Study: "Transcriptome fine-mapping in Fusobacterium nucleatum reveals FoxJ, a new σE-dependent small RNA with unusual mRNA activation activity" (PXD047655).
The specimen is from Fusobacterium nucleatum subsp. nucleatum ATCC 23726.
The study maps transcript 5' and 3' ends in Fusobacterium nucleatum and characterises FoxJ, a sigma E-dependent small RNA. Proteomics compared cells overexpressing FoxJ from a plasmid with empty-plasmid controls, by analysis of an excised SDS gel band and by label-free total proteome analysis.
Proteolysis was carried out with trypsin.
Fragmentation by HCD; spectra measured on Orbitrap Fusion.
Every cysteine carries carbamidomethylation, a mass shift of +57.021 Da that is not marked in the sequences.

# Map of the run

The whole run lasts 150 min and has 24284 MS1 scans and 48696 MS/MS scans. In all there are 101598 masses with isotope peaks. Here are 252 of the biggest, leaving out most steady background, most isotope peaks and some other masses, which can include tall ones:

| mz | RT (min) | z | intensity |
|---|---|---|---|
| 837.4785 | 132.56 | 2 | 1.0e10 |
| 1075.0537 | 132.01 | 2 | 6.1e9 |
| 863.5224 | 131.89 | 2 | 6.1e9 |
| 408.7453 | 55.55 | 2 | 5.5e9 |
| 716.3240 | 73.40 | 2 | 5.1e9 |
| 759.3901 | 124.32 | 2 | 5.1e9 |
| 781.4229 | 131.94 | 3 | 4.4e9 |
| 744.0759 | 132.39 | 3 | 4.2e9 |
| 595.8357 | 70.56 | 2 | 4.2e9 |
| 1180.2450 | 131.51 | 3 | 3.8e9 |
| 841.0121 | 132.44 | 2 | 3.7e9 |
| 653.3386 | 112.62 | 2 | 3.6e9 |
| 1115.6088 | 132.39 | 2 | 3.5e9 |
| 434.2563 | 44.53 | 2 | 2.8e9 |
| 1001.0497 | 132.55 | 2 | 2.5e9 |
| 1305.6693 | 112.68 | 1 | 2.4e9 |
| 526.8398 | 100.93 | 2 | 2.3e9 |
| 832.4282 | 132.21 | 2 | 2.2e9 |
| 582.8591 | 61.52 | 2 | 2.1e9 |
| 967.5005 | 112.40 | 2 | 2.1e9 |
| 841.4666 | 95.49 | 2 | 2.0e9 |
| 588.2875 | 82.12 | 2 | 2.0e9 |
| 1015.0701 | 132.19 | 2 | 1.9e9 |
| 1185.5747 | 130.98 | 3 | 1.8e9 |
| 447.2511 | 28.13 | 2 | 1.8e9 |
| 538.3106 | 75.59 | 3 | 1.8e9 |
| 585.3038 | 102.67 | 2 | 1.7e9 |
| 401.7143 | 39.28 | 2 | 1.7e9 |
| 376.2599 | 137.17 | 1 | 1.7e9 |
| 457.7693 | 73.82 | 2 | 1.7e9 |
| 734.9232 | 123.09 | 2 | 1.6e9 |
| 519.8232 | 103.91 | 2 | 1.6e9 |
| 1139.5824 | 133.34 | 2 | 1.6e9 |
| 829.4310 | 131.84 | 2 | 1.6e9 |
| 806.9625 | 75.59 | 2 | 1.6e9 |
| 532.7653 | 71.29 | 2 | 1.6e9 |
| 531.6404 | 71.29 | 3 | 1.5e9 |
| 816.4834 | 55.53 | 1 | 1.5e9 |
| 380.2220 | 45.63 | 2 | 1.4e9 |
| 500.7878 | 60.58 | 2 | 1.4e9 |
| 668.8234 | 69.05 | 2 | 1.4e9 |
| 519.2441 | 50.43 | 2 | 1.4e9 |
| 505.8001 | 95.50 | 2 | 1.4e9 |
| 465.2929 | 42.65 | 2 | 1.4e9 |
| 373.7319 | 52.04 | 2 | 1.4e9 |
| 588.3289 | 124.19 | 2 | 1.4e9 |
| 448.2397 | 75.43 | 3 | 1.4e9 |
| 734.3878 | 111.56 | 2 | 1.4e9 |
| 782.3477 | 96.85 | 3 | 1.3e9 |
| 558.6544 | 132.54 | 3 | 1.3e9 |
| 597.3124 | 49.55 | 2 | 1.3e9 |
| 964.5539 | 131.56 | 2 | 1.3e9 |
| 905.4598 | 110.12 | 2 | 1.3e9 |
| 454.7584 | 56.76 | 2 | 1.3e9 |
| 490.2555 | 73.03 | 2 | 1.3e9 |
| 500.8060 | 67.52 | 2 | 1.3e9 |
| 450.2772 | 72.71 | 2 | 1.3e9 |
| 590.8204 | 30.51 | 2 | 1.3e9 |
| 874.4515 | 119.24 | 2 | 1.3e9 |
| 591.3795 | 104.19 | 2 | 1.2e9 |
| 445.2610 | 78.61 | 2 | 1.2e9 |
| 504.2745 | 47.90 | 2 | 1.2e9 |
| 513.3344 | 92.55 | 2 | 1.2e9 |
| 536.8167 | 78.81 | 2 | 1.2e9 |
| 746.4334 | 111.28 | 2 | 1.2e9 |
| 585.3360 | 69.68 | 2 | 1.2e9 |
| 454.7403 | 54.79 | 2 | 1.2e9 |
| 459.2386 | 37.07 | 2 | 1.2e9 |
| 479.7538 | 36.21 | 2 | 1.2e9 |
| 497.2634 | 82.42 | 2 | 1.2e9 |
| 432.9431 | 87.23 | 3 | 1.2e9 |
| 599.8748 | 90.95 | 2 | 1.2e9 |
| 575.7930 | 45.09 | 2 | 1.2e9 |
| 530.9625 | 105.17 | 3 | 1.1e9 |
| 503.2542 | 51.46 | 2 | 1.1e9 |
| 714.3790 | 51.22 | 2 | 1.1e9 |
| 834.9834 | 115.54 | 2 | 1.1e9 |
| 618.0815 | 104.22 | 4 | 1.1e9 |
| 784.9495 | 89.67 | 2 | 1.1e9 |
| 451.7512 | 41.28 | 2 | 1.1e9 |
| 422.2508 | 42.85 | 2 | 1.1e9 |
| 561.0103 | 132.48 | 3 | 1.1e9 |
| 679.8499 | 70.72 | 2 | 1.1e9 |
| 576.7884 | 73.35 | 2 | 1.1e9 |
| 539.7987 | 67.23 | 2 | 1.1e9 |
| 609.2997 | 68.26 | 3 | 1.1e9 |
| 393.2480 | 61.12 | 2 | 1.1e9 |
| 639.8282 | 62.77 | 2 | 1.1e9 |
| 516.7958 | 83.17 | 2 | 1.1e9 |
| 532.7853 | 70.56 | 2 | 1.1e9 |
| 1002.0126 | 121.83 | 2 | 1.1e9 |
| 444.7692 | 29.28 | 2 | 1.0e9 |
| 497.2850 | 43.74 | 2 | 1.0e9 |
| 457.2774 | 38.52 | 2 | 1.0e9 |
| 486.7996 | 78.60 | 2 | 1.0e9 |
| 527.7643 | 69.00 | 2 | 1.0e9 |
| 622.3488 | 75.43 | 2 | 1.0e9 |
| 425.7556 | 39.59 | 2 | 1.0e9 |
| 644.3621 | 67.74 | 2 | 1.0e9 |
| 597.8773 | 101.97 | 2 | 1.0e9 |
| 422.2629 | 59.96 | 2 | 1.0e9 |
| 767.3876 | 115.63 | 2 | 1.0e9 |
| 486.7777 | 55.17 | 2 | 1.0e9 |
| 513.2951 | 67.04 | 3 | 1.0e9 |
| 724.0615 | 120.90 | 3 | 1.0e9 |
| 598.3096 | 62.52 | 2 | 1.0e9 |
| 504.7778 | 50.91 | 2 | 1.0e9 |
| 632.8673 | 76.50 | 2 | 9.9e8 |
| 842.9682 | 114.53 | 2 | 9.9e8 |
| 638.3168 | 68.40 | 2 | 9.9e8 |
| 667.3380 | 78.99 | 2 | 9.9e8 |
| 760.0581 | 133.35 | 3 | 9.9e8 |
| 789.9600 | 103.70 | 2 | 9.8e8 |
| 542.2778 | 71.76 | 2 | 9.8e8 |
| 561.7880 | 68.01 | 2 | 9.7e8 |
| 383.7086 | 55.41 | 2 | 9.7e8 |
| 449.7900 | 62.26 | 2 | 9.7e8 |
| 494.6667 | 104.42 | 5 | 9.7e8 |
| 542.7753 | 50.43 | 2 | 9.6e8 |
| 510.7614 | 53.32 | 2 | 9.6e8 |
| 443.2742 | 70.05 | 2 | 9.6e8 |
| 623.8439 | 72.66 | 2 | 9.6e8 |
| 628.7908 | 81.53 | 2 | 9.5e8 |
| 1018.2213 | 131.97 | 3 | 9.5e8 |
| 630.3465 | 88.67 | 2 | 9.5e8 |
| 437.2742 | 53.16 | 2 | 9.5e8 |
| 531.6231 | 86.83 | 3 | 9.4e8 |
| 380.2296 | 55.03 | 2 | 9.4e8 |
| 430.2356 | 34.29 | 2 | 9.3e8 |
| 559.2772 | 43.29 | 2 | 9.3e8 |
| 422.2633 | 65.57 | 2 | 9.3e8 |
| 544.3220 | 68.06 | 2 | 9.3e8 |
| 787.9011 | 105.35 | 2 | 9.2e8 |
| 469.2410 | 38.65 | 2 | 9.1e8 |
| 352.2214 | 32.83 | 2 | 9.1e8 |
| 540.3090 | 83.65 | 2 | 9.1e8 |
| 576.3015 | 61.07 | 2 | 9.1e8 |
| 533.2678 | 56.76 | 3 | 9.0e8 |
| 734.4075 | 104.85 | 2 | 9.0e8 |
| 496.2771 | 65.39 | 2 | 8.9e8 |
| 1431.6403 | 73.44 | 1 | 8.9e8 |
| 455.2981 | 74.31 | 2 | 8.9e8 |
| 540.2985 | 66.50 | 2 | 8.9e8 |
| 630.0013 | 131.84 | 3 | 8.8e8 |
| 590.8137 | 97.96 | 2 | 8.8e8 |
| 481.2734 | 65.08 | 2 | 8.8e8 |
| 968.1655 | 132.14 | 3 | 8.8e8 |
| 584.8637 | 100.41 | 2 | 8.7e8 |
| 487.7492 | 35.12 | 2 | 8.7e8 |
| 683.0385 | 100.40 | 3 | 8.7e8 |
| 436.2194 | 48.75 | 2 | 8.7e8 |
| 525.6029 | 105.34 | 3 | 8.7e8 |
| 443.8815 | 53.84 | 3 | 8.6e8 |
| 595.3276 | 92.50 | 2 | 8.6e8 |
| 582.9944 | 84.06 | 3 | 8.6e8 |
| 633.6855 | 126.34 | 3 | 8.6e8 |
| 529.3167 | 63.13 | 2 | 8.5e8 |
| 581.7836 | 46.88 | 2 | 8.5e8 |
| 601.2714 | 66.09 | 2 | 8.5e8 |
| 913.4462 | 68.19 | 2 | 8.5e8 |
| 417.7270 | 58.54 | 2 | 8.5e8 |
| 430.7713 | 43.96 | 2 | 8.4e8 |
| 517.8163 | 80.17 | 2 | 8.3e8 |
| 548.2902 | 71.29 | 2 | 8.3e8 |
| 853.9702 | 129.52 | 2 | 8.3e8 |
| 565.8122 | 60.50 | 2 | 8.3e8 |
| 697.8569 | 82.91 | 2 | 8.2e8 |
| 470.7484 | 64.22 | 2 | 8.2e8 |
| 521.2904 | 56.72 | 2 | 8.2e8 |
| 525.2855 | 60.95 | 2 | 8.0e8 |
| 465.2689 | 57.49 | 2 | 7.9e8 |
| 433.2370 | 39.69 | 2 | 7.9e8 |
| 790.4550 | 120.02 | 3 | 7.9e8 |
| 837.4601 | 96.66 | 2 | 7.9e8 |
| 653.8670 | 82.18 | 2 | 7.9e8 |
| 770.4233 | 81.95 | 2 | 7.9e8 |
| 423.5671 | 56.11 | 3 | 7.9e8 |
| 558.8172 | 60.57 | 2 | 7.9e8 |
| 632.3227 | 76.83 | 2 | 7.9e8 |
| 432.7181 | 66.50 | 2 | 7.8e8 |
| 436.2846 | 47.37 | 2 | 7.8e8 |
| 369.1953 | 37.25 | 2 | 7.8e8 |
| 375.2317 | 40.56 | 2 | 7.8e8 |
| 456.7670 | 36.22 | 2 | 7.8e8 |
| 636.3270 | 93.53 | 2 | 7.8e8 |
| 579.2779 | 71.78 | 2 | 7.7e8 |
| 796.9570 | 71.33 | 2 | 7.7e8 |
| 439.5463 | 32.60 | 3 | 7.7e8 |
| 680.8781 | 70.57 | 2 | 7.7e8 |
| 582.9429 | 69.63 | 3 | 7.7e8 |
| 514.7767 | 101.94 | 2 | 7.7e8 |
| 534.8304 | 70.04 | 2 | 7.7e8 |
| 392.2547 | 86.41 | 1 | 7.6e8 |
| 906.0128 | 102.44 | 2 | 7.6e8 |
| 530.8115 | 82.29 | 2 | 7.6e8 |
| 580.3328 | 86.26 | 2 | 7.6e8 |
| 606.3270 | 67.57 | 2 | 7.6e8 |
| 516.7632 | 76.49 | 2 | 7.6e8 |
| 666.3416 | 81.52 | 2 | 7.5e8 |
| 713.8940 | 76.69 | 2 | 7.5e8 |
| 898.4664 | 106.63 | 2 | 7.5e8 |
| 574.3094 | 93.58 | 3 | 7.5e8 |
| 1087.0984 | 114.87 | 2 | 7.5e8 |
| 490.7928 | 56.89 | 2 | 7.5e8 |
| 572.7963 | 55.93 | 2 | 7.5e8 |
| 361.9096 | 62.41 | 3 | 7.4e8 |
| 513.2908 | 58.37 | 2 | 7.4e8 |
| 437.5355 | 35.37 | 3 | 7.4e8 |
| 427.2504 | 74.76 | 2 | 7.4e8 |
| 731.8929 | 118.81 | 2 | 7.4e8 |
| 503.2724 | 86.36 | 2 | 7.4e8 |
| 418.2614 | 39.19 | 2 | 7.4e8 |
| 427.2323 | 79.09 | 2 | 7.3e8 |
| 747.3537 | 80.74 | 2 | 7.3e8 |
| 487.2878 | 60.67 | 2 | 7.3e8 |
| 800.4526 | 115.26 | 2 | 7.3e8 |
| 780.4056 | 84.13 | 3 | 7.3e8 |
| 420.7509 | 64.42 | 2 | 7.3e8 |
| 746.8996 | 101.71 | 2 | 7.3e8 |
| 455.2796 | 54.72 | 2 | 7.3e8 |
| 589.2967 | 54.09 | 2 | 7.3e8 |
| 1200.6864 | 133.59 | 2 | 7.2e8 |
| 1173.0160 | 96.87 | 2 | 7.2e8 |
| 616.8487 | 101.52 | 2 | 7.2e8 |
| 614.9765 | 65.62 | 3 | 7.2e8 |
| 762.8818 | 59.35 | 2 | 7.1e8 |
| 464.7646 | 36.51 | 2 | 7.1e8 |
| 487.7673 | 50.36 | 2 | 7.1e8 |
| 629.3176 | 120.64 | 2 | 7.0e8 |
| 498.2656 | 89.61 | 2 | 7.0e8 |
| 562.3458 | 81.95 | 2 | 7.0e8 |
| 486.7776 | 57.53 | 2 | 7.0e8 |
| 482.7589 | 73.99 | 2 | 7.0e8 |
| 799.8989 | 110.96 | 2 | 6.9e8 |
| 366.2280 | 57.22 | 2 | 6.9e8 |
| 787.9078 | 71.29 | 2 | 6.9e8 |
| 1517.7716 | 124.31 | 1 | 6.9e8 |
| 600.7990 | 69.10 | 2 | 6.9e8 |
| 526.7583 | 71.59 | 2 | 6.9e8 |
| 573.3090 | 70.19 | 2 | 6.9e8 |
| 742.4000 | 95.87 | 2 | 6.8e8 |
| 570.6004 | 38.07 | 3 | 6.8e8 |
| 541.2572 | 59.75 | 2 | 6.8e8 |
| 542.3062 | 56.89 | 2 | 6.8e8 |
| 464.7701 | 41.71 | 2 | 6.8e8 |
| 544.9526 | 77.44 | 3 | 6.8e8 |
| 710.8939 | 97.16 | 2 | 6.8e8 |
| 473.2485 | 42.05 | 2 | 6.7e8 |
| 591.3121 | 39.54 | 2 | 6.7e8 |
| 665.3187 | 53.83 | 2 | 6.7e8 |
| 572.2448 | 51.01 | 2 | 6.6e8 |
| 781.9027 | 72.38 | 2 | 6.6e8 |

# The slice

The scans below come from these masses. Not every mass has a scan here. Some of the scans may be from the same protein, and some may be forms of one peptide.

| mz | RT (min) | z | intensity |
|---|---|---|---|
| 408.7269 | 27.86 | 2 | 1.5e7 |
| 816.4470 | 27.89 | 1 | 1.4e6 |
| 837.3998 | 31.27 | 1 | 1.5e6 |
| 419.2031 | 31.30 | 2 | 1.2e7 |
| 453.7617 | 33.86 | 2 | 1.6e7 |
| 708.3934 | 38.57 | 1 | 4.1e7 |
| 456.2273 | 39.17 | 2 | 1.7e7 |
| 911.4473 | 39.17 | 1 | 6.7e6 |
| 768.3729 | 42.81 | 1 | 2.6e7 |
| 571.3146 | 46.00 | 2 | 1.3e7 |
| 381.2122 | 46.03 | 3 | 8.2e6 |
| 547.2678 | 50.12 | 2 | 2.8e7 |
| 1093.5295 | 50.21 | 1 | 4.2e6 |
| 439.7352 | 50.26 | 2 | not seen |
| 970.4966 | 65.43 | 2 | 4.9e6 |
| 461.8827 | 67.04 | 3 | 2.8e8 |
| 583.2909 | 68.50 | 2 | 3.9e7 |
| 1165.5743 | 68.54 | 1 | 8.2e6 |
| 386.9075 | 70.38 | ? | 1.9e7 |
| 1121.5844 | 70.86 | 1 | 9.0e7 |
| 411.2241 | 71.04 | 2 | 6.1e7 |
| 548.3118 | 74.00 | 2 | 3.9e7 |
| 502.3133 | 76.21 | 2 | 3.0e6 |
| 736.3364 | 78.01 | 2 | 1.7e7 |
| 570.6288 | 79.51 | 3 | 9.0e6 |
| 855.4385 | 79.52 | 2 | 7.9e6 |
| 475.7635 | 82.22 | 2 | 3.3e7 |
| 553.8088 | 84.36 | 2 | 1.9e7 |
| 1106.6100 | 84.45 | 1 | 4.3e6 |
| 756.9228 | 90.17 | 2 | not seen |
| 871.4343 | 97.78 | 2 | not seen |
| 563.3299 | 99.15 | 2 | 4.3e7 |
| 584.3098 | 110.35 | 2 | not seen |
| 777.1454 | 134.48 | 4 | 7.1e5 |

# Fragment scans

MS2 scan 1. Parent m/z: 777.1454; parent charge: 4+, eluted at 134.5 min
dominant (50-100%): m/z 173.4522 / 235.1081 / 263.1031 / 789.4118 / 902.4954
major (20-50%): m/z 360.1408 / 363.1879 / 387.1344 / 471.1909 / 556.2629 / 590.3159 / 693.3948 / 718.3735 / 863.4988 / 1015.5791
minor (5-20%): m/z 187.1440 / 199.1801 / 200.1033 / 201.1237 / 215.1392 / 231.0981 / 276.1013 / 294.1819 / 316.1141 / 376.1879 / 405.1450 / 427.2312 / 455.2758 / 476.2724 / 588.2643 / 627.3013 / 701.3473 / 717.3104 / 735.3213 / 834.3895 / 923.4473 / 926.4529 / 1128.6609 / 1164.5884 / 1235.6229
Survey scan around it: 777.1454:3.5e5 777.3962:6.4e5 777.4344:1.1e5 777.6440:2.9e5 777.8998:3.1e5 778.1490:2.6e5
Annotation: y3 = 363.1879, y4 = 476.2724, y5 = 590.3159, y6 = 718.3735, y7 = 789.4118, y8 = 902.4954, y9 = 1015.5791, y10 = 1128.6609, b2 = 263.1031, b3 = 376.1879, b6 = 735.3213, b7 = 834.3895, y6-NH3 = 701.3473, b5-H2O = 588.2643, b6-H2O = 717.3104, a2 = 235.1081, IT-CO internal = 187.1440, AQ internal = 200.1033, IS internal = 201.1237, IT internal = 215.1392, TE internal = 231.0981, GAM(+15.99) internal = 276.1013, EDA internal = 316.1141, TEE internal = 360.1408, EGAM(+15.99) internal = 405.1450, IAQN internal = 427.2312, PTIED internal = 556.2629, PTIEDA internal = 627.3013
Putative peptide: DFITEEVPTIEDAIEGAM(+15.99)LIIAQNISEK (prob. 90%)

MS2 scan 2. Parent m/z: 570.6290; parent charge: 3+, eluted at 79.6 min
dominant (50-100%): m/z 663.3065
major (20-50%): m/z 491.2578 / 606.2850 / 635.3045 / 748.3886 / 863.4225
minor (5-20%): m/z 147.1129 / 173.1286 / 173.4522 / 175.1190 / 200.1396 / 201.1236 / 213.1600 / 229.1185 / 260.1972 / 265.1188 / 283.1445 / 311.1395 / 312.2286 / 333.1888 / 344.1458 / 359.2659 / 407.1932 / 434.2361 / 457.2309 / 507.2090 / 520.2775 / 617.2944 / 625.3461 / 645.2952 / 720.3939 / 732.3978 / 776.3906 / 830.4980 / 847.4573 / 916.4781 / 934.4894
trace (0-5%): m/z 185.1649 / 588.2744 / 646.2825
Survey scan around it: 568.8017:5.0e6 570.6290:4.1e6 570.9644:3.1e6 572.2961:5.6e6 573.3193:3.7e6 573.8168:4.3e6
Annotation: y1 = 175.1190, y3 = 333.1888, y4 = 434.2361, y5 = 491.2578, y6 = 606.2850, y7 = 663.3065, y8 = 776.3906, y9 = 863.4225, b3 = 407.1932, b4 = 520.2775, b5 = 635.3045, b6 = 748.3886, b7 = 847.4573, b8 = 934.4894, y6-H2O = 588.2744, y7-H2O = 645.2952, y7-NH3 = 646.2825, b5-H2O = 617.2944, b8-H2O = 916.4781, a6 = 720.3939, SI-CO internal = 173.1286, IV-CO internal = 185.1649, SI internal = 201.1236, IV internal = 213.1600, DI internal = 229.1185, DID internal = 344.1458, DIDI internal = 457.2309, YDID internal = 507.2090
Putative peptide: KYDIDIVSIGN(+0.98)GTASR (prob. 99%)

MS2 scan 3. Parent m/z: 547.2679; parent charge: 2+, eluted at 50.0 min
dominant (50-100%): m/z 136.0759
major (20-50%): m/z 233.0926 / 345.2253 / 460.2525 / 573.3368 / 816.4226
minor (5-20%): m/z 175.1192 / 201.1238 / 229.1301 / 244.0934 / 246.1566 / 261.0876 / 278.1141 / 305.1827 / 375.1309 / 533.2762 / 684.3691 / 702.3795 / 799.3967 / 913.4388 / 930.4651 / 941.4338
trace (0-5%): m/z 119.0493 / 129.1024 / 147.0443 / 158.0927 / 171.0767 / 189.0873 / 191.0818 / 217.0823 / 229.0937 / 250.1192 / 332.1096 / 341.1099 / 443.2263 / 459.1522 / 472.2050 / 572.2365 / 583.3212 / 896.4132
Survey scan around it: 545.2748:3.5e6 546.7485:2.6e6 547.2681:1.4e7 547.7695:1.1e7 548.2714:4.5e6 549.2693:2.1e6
Annotation: y1 = 175.1192, y2 = 246.1566, y3 = 345.2253, y4 = 460.2525, y5 = 573.3368, y6 = 702.3795, y7 = 816.4226, y8 = 930.4651, b2 = 278.1141, y1-NH3 = 158.0927, y2-NH3 = 229.1301, y4-NH3 = 443.2263, y6-H2O = 684.3691, y7-NH3 = 799.3967, y8-NH3 = 913.4388, b2-NH3 = 261.0876, b3-NH3 = 375.1309, a2 = 250.1192, NN internal = 229.0937, NE internal = 244.0934, NELD internal = 472.2050, immonium Y = 136.0759
Putative peptide: YNNELDVAR (prob. 99%)

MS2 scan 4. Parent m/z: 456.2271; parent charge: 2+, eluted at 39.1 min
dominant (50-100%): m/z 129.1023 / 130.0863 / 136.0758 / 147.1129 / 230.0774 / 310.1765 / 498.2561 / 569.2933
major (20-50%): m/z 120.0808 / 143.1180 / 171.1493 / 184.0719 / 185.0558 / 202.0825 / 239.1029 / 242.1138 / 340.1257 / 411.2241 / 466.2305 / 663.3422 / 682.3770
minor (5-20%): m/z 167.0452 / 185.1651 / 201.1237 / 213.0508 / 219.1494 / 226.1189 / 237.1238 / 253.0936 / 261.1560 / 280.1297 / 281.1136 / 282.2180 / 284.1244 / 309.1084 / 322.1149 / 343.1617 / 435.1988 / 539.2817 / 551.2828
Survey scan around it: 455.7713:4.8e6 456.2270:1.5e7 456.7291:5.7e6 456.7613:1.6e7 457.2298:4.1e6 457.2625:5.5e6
Annotation: y1 = 147.1129, y2 = 310.1765, y3 = 411.2241, y4 = 498.2561, y5 = 569.2933, y6 = 682.3770, b2 = 230.0774, b3 = 343.1617, y1-H2O = 129.1023, y1-NH3 = 130.0863, y5-H2O = 551.2828, b2-NH3 = 213.0508, a2 = 202.0825, immonium Y = 136.0758
Putative peptide: NDLASTYK (prob. 99%)

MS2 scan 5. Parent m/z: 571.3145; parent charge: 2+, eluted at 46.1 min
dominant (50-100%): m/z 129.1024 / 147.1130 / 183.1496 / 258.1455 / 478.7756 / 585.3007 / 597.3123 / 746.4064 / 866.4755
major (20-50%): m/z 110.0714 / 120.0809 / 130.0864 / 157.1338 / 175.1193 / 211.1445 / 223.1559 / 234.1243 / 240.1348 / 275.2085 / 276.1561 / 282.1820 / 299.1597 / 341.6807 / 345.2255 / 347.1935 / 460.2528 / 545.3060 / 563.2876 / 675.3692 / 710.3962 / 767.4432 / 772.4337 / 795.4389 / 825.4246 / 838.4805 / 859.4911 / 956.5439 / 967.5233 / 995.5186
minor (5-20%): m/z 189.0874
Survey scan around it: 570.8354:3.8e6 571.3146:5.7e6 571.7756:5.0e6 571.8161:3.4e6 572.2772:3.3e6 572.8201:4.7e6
Annotation: y1 = 147.1130, y2 = 276.1561, y3 = 347.1935, b5 = 585.3007, b6^2+ = 341.6807, b7 = 795.4389, b8 = 866.4755, b9 = 995.5186, y1-H2O = 129.1024, y1-NH3 = 130.0864, y2-H2O = 258.1455, a7 = 767.4432, a8 = 838.4805, a9 = 967.5233, PLA internal = 282.1820
Putative peptide: ERGLEPLAEK (prob. 99%)
Looks chimeric with: STEDLHDLGR (2+, m/z 571.78): y1 = 175.1193, b2 = 189.0874, y3 = 345.2255, y4 = 460.2528, y5 = 597.3123, y6 = 710.3962, y7 = 825.4246

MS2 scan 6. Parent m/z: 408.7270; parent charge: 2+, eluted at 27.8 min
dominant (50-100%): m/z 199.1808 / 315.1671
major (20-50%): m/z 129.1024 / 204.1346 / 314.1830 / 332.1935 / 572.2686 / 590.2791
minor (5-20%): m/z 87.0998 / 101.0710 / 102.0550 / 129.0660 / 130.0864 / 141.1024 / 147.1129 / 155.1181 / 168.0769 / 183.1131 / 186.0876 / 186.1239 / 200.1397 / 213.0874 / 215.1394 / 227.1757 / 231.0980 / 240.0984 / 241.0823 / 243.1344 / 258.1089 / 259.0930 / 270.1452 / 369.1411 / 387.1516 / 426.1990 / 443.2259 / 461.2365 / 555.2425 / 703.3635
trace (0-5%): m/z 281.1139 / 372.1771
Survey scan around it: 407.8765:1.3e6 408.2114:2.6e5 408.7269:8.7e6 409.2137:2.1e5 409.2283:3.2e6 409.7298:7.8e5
Annotation: y1 = 147.1129, y2 = 204.1346, y3 = 332.1935, y4 = 461.2365, y5 = 590.2791, y6 = 703.3635, b2 = 227.1757, y1-H2O = 129.1024, y1-NH3 = 130.0864, y2-H2O = 186.1239, y3-H2O = 314.1830, y3-NH3 = 315.1671, y4-H2O = 443.2259, y5-H2O = 572.2686, a2 = 199.1808, QG internal = 186.0876, IE-CO internal = 215.1394, EE-CO internal = 231.0980, EQ-H2O internal = 240.0984, EE-H2O internal = 241.0823, IE internal = 243.1344, EQ internal = 258.1089, EE internal = 259.0930, EEQ-H2O internal = 369.1411, IEE internal = 372.1771, EEQ internal = 387.1516, immonium Q = 101.0710, immonium E = 102.0550
Putative peptide: LIEEQGK (prob. 99%)

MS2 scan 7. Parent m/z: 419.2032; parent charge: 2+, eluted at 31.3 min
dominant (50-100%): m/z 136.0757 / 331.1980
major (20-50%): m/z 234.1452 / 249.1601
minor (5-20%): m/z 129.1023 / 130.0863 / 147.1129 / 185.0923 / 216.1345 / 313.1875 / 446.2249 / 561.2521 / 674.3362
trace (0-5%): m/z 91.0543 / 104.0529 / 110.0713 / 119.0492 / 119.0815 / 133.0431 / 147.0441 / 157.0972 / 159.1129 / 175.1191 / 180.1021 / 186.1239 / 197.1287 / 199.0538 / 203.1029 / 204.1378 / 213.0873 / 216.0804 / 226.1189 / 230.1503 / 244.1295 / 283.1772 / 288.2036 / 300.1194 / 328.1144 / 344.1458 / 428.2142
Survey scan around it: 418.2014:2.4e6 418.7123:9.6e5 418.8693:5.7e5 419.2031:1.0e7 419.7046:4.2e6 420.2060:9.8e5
Annotation: y1 = 147.1129, y2 = 234.1452, y3 = 331.1980, y4 = 446.2249, y5 = 561.2521, y6 = 674.3362, y1-H2O = 129.1023, y1-NH3 = 130.0863, y2-H2O = 216.1345, y3-H2O = 313.1875, y4-H2O = 428.2142, a2 = 249.1601, PS-CO internal = 157.0972, PS internal = 185.0923, DP internal = 213.0873, DPS internal = 300.1194, DDP internal = 328.1144, IDD internal = 344.1458, immonium Y = 136.0757
Putative peptide: YIDDPSK (prob. 99%)

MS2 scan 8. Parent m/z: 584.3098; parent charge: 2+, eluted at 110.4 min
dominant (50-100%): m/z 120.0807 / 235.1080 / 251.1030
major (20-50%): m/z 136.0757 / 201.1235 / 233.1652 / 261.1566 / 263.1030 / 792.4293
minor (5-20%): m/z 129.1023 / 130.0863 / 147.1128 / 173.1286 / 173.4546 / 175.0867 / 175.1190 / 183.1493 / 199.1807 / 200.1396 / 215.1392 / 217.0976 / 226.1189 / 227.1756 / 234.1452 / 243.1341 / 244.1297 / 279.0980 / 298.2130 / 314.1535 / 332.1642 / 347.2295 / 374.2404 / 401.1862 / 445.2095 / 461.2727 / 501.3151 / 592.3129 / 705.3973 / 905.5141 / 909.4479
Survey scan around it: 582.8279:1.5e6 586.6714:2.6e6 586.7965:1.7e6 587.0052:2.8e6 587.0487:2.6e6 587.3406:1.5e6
Annotation: y1 = 147.1128, y2 = 261.1566, y3 = 374.2404, y4 = 461.2727, y5 = 592.3129, y6 = 705.3973, y7 = 792.4293, y8 = 905.5141, b2 = 263.1030, y1-H2O = 129.1023, y1-NH3 = 130.0863, y2-NH3 = 244.1297, b4-H2O = 445.2095, a2 = 235.1080, LS-CO internal = 173.1286, LS internal = 201.1235, SLM-H2O internal = 314.1535, SLM internal = 332.1642, immonium F = 120.0807
Putative peptide: DFLSLMSINK (prob. 99%)

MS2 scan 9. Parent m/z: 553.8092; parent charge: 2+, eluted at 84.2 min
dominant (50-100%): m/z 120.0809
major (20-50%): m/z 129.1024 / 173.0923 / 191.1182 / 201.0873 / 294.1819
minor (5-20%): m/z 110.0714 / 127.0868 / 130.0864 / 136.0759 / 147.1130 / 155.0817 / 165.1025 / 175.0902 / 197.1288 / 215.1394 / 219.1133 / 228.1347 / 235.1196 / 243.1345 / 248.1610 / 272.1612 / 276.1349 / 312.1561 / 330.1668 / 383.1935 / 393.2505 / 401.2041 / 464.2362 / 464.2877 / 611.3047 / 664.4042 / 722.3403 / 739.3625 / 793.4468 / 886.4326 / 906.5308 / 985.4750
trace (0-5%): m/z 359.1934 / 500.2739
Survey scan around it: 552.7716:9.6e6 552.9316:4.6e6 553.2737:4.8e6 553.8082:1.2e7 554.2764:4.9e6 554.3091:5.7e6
Annotation: y1 = 147.1130, y2 = 294.1819, y3 = 393.2505, y4 = 464.2877, y6 = 664.4042, y7 = 793.4468, y8 = 906.5308, b2 = 201.0873, y1-H2O = 129.1024, y1-NH3 = 130.0864, a2 = 173.0923, EI-CO internal = 215.1394, EI internal = 243.1345, SIA internal = 272.1612, IES-H2O internal = 312.1561, IES internal = 330.1668, ESIA internal = 401.2041, immonium F = 120.0809
Putative peptide: AEIESIAVFK (prob. 99%)
Looks chimeric with: AFFQFSETK (2+, m/z 552.77): b2 = 219.1133, y2 = 248.1610, y4 = 464.2362, y5 = 611.3047, y6 = 739.3625, y7 = 886.4326

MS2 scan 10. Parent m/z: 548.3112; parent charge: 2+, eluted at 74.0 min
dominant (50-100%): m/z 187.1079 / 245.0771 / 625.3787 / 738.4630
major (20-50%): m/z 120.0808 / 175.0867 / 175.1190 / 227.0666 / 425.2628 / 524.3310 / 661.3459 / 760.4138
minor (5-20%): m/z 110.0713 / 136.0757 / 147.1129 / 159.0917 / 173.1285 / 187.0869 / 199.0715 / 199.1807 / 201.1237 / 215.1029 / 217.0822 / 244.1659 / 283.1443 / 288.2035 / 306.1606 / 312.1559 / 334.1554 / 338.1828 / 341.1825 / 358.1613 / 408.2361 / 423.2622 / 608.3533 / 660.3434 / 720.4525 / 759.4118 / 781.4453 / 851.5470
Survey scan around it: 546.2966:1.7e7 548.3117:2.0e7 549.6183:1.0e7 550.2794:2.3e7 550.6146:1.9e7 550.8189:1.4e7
Annotation: y1 = 175.1190, y2 = 288.2035, y3 = 425.2628, y4 = 524.3310, y5 = 625.3787, y6 = 738.4630, y7 = 851.5470, b2 = 245.0771, b3 = 358.1613, y3-NH3 = 408.2361, y5-NH3 = 608.3533, y6-H2O = 720.4525, b2-H2O = 227.0666, a2 = 217.0822, TV-CO internal = 173.1285, TV internal = 201.1237, TVH internal = 338.1828, immonium H = 110.0713
Putative peptide: EDILTVHLR (prob. 99%)

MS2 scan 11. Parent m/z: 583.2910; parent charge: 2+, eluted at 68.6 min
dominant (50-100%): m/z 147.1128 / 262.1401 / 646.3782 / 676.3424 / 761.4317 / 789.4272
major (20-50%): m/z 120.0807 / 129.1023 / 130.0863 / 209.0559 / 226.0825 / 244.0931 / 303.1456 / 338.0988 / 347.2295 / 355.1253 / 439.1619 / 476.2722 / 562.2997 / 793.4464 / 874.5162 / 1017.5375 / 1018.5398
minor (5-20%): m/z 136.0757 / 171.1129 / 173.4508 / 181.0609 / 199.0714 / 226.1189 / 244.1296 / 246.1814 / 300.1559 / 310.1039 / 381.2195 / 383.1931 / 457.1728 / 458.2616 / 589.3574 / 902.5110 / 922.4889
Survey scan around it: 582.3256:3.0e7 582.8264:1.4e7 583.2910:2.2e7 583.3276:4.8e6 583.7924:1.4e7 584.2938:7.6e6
Annotation: y1 = 147.1128, y2 = 246.1814, y3 = 347.2295, y4 = 476.2722, y5 = 589.3574, y6 = 646.3782, y7 = 793.4464, y8 = 922.4889, b2 = 244.0931, y1-H2O = 129.1023, y1-NH3 = 130.0863, y4-H2O = 458.2616, b2-H2O = 226.0825, b3-H2O = 355.1253, GL internal = 171.1129, GLE internal = 300.1559, immonium F = 120.0807
Putative peptide: ENEFGLETVK (prob. 99%)
Looks chimeric with: YRIENLIDK (2+, m/z 582.33): y2 = 262.1401, b4 = 562.2997, b5 = 676.3424, b6 = 789.4272, b7 = 902.5110, b8 = 1017.5375

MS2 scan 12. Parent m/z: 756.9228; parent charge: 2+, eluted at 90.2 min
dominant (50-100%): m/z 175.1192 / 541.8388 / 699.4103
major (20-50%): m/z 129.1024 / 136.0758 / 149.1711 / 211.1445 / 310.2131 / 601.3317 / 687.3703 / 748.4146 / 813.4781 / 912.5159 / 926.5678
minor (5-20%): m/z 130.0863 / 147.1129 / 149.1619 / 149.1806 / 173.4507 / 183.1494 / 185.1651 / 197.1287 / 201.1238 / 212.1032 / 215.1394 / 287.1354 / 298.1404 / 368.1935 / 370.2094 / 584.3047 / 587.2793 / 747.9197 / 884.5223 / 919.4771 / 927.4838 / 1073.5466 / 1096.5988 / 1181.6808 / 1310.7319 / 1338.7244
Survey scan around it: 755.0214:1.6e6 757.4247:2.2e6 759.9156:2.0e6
Annotation: y1 = 175.1192, y5 = 601.3317, y7 = 813.4781, y8 = 926.5678, y9^2+ = 541.8388, y12^2+ = 699.4103, b5 = 587.2793, b8 = 912.5159, b10 = 1096.5988, b12 = 1338.7244, y2-NH3 = 287.1354, y5-NH3 = 584.3047, b3-H2O = 298.1404, a8 = 884.5223, a12 = 1310.7319, precursor-H2O^2+ = 747.9197, precursor-NH3^2+ = 748.4146, VP internal = 197.1287, SL internal = 201.1238, IVP internal = 310.2131
Putative peptide: DSLDRLIVPSIER (prob. 99%)

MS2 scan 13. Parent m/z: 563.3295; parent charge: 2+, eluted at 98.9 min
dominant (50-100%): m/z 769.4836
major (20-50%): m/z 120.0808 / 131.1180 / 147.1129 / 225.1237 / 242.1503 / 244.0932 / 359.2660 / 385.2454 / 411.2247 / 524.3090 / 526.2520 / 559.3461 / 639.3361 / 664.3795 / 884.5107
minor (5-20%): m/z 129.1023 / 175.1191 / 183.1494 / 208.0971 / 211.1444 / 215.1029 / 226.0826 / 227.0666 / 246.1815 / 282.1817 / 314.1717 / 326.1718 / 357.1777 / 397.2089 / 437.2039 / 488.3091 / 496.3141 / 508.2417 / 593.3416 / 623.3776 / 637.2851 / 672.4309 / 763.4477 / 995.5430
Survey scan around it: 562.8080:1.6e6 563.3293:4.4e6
Annotation: y1 = 147.1129, y2 = 246.1815, y3 = 359.2660, y4 = 488.3091, y5 = 559.3461, y6 = 672.4309, y7 = 769.4836, y7^2+ = 385.2454, y8 = 884.5107, b2 = 242.1503, b3 = 357.1777, y1-H2O = 129.1023, y9-NH3 = 995.5430, b2-NH3 = 225.1237, b4-NH3 = 437.2039, PLA internal = 282.1817, LAE internal = 314.1717, DPL internal = 326.1718, DPLA internal = 397.2089, PLAE internal = 411.2247, PLAEL internal = 524.3090, PLAELV internal = 623.3776
Putative peptide: IQDPLAELVK (prob. 99%)

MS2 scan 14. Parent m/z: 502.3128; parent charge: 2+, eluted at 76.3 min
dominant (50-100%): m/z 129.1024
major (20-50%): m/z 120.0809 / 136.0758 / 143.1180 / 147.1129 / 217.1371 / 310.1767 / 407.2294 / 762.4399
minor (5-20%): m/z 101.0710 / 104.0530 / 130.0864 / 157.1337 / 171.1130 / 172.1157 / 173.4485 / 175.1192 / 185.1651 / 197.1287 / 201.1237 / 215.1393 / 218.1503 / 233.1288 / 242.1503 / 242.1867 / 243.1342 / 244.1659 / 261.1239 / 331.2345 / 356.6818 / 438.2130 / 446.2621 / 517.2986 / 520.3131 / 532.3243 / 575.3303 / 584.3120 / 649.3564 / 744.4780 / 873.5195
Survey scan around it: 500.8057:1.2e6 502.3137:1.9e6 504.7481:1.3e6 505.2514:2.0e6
Annotation: y1 = 147.1129, y2 = 310.1767, y3 = 407.2294, y4 = 520.3131, y5 = 649.3564, y6 = 762.4399, b2 = 242.1867, y1-H2O = 129.1024, y1-NH3 = 130.0864, immonium Y = 136.0758
Putative peptide: LKLELPYK (prob. 99%)

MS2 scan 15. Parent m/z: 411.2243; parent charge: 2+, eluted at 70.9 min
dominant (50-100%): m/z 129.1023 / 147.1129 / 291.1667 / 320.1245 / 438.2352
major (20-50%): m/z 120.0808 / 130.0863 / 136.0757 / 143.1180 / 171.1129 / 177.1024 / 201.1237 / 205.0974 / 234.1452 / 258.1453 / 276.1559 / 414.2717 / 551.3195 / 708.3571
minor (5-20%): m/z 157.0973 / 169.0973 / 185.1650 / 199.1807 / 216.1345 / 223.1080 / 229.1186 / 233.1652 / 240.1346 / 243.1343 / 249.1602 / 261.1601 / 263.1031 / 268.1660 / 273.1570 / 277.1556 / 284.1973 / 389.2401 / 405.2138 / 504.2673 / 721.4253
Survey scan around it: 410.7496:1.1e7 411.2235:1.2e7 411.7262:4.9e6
Annotation: y1 = 147.1129, y2 = 276.1559, y3 = 389.2401, y4 = 504.2673, y6 = 708.3571, b2 = 171.1129, y1-H2O = 129.1023, y1-NH3 = 130.0863, y2-H2O = 258.1453, a2 = 143.1180, GFD internal = 320.1245, immonium F = 120.0808
Putative peptide: IGFDLEK (prob. 99%)
Looks chimeric with: VGIIFGSK (2+, m/z 410.75): b2 = 157.0973, y2 = 234.1452, y3 = 291.1667, y4 = 438.2352, y5 = 551.3195, y7 = 721.4253

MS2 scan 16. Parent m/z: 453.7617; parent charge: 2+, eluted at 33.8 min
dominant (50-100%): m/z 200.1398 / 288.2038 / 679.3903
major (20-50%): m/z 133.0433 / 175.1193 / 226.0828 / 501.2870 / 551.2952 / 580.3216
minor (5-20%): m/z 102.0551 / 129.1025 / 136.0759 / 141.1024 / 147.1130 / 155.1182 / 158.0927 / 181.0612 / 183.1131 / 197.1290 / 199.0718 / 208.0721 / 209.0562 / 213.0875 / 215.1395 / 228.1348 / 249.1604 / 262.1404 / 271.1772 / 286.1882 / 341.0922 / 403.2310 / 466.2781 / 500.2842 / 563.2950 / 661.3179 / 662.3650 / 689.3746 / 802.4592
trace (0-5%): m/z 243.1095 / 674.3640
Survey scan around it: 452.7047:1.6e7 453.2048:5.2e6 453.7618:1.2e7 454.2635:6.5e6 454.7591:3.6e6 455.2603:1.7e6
Annotation: y1 = 147.1130, y3 = 466.2781, y4 = 580.3216, y5 = 679.3903, b2 = 228.1348, y1-H2O = 129.1025, y2-NH3 = 286.1882, y4-NH3 = 563.2950, y5-NH3 = 662.3650, a2 = 200.1398, immonium Y = 136.0759
Putative peptide: NIVNYRK (prob. 99%)

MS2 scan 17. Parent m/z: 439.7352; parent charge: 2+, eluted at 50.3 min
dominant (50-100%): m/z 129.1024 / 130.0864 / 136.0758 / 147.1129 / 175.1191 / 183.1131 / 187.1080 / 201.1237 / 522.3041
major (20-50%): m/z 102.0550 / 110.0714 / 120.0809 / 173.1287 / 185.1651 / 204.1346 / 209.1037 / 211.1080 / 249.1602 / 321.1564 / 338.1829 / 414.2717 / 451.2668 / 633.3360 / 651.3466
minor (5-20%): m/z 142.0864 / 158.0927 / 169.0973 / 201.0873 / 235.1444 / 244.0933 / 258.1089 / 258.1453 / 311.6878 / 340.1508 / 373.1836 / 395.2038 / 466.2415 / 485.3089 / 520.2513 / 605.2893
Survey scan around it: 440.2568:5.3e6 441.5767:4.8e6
Annotation: y1 = 147.1129, y1-H2O = 129.1024, y1-NH3 = 130.0864, y2-H2O = 258.1453, a2 = 185.1651, immonium E = 102.0550, immonium F = 120.0809
Putative peptide: LVDAGFEK (prob. 60%)

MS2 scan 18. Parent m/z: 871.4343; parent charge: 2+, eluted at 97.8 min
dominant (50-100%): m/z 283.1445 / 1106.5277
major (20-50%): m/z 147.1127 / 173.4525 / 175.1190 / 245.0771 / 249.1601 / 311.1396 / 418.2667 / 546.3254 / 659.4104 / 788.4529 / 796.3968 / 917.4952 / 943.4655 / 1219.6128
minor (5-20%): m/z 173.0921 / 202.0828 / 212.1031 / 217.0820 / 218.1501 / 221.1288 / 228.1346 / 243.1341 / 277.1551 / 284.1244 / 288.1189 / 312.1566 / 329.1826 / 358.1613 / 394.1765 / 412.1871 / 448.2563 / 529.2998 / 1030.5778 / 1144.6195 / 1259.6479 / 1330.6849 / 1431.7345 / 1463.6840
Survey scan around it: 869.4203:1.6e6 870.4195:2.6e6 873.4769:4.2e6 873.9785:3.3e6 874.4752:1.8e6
Annotation: y1 = 147.1127, y2 = 218.1501, y4 = 418.2667, y5 = 546.3254, y6 = 659.4104, y7 = 788.4529, y8 = 917.4952, y9 = 1030.5778, y10 = 1144.6195, y11 = 1259.6479, y12 = 1330.6849, y13 = 1431.7345, b2 = 311.1396, b3 = 412.1871, y5-NH3 = 529.2998, b3-H2O = 394.1765, a2 = 283.1445, TA internal = 173.0921, NL internal = 228.1346, LE internal = 243.1341, TAN(+0.98) internal = 288.1189, IQS internal = 329.1826
Putative peptide: FYTAN(+0.98)NLEEIQSLAK (prob. 98%)

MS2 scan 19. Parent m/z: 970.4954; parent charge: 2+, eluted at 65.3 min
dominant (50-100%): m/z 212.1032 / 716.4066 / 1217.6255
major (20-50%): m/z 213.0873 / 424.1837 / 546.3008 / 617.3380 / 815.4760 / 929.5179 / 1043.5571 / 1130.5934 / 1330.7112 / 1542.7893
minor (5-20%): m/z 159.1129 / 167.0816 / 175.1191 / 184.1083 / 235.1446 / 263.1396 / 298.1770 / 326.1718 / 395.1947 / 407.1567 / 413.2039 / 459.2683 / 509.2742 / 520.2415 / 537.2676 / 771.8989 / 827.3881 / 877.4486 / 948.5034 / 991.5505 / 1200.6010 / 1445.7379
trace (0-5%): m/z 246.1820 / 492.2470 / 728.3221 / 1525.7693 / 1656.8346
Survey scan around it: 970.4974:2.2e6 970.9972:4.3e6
Annotation: y1 = 175.1191, y4 = 459.2683, y5 = 546.3008, y6 = 617.3380, y7 = 716.4066, y8 = 815.4760, y9 = 929.5179, y10 = 1043.5571, y11 = 1130.5934, y12 = 1217.6255, y13 = 1330.7112, y14 = 1445.7379, y15 = 1542.7893, y15^2+ = 771.8989, y16 = 1656.8346, y17^2+ = 877.4486, y12-NH3 = 1200.6010, y15-NH3 = 1525.7693, a2 = 159.1129, PN-CO internal = 184.1083, PN internal = 212.1032, PD internal = 213.0873, PDI internal = 326.1718, PDIS internal = 413.2039, PNPD internal = 424.1837, PNPDI internal = 537.2676
Putative peptide: SVPNPDISSNNVVASGQVR (prob. 99%)

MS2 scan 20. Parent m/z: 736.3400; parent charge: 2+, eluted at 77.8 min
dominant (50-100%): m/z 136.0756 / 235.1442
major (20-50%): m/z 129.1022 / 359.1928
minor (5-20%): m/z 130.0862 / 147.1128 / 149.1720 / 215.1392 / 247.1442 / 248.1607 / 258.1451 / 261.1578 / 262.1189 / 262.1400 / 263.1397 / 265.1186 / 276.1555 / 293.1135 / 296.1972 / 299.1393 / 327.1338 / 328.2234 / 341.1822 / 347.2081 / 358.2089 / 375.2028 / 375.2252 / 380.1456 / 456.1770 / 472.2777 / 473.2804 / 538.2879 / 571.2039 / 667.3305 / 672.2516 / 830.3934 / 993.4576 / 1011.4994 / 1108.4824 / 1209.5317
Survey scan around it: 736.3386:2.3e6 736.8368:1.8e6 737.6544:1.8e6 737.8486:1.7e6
Annotation: y1 = 147.1128, y2 = 276.1555, y3 = 375.2252, y4 = 538.2879, y5 = 667.3305, y6 = 830.3934, y7 = 993.4576, y8 = 1108.4824, y9 = 1209.5317, b2 = 263.1397, y1-H2O = 129.1022, y1-NH3 = 130.0862, y2-H2O = 258.1451, a2 = 235.1442, YT internal = 265.1186, YE internal = 293.1135, YY-CO internal = 299.1393, YY internal = 327.1338, YTD internal = 380.1456, YYE internal = 456.1770, DYYE internal = 571.2039, immonium Y = 136.0756
Putative peptide: VYTDYYEYVEK (prob. 90%)

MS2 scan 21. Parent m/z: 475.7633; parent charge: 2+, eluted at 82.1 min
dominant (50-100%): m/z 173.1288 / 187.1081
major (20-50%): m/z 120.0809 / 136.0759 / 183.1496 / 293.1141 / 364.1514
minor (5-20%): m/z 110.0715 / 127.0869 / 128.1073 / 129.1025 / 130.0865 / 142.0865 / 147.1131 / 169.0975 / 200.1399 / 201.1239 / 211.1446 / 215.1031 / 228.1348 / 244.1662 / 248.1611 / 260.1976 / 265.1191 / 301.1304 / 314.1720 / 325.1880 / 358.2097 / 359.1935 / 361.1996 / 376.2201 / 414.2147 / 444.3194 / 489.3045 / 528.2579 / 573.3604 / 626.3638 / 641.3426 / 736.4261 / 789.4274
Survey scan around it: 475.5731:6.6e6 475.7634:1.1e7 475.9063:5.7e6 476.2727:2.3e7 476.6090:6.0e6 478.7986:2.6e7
Annotation: y1 = 147.1131, y2 = 260.1976, y4 = 444.3194, y5 = 573.3604, y6 = 736.4261, b2 = 215.1031, y1-H2O = 129.1025, y1-NH3 = 130.0865, a2 = 187.1081, EAL internal = 314.1720, YEA internal = 364.1514, immonium Y = 136.0759
Putative peptide: DVYEALLK (prob. 99%)
Looks chimeric with: SLPINLYHIQTK (3+, m/z 476.27): b2 = 201.1239, y2 = 248.1611, y3 = 376.2201, y4 = 489.3045, y5 = 626.3638, y6 = 789.4274

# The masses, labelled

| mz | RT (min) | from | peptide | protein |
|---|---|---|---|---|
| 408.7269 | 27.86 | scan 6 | LIEEQGK | Tex-like protein N-terminal domain protein (D5RE13) |
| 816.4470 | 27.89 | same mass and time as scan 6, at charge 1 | LIEEQGK | Tex-like protein N-terminal domain protein (D5RE13) |
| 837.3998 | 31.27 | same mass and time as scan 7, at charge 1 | YIDDPSK | Tex-like protein N-terminal domain protein (D5RE13) |
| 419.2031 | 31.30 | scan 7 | YIDDPSK | Tex-like protein N-terminal domain protein (D5RE13) |
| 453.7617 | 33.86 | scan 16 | NIVNYRK | Tex-like protein N-terminal domain protein (D5RE13) |
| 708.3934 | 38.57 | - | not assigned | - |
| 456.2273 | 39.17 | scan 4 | NDLASTYK | Tex-like protein N-terminal domain protein (D5RE13) |
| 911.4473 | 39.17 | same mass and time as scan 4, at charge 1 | NDLASTYK | Tex-like protein N-terminal domain protein (D5RE13) |
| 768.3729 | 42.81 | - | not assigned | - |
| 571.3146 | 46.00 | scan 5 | ERGLEPLAEK | Tex-like protein N-terminal domain protein (D5RE13) |
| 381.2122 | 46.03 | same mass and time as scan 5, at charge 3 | ERGLEPLAEK | Tex-like protein N-terminal domain protein (D5RE13) |
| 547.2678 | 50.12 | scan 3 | YNNELDVAR | Tex-like protein N-terminal domain protein (D5RE13) |
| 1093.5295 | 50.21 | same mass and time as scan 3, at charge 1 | YNNELDVAR | Tex-like protein N-terminal domain protein (D5RE13) |
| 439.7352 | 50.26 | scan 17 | LVDAGFEK (uncertain) | mfd, if the peptide is right |
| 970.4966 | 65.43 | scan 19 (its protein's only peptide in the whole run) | SVPNPDISSNNVVASGQVR | Uncharacterized protein (D5RBH7) (rests on one peptide) |
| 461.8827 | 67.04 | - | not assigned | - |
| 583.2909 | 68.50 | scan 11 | ENEFGLETVK | Tex-like protein N-terminal domain protein (D5RE13) |
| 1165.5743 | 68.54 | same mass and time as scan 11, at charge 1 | ENEFGLETVK | Tex-like protein N-terminal domain protein (D5RE13) |
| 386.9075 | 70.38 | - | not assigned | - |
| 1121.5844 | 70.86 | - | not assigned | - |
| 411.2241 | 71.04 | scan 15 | IGFDLEK | Tex-like protein N-terminal domain protein (D5RE13) |
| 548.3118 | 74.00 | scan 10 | EDILTVHLR | Tex-like protein N-terminal domain protein (D5RE13) |
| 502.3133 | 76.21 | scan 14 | LKLELPYK | MORN repeat protein (D5RE49) |
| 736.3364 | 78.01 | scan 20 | VYTDYYEYVEK | Tex-like protein N-terminal domain protein (D5RE13) |
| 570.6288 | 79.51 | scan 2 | KYDIDIVSIGN(+0.98)GTASR | Tex-like protein N-terminal domain protein (D5RE13) |
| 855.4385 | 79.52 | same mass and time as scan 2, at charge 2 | KYDIDIVSIGN(+0.98)GTASR | Tex-like protein N-terminal domain protein (D5RE13) |
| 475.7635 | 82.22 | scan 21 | DVYEALLK | Tex-like protein N-terminal domain protein (D5RE13) |
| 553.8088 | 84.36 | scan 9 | AEIESIAVFK | Tex-like protein N-terminal domain protein (D5RE13) |
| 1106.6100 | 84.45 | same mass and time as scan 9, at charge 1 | AEIESIAVFK | Tex-like protein N-terminal domain protein (D5RE13) |
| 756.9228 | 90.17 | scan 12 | DSLDRLIVPSIER | Tex-like protein N-terminal domain protein (D5RE13) |
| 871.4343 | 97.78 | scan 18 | FYTAN(+0.98)NLEEIQSLAK | Tex-like protein N-terminal domain protein (D5RE13) |
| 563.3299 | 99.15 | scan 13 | IQDPLAELVK | Tex-like protein N-terminal domain protein (D5RE13) |
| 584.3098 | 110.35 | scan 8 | DFLSLMSINK | mfd |
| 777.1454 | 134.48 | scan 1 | DFITEEVPTIEDAIEGAM(+15.99)LIIAQNISEK | Tex-like protein N-terminal domain protein (D5RE13) |

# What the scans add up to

- Scans 1, 2, 3, 4, 5, 6, 7, 9, 10, 11, 12, 13, 15, 16, 18, 20 and 21: 17 peptides of Tex-like protein N-terminal domain protein (HMPREF0397_1448, D5RE13). These scans cover residues 74-80, 118-170, 203-213, 231-239, 259-266, 271-283, 293-302, 372-387, 444-453, 513-519, 577-592, 606-623 and 686-692 of its 722 residues.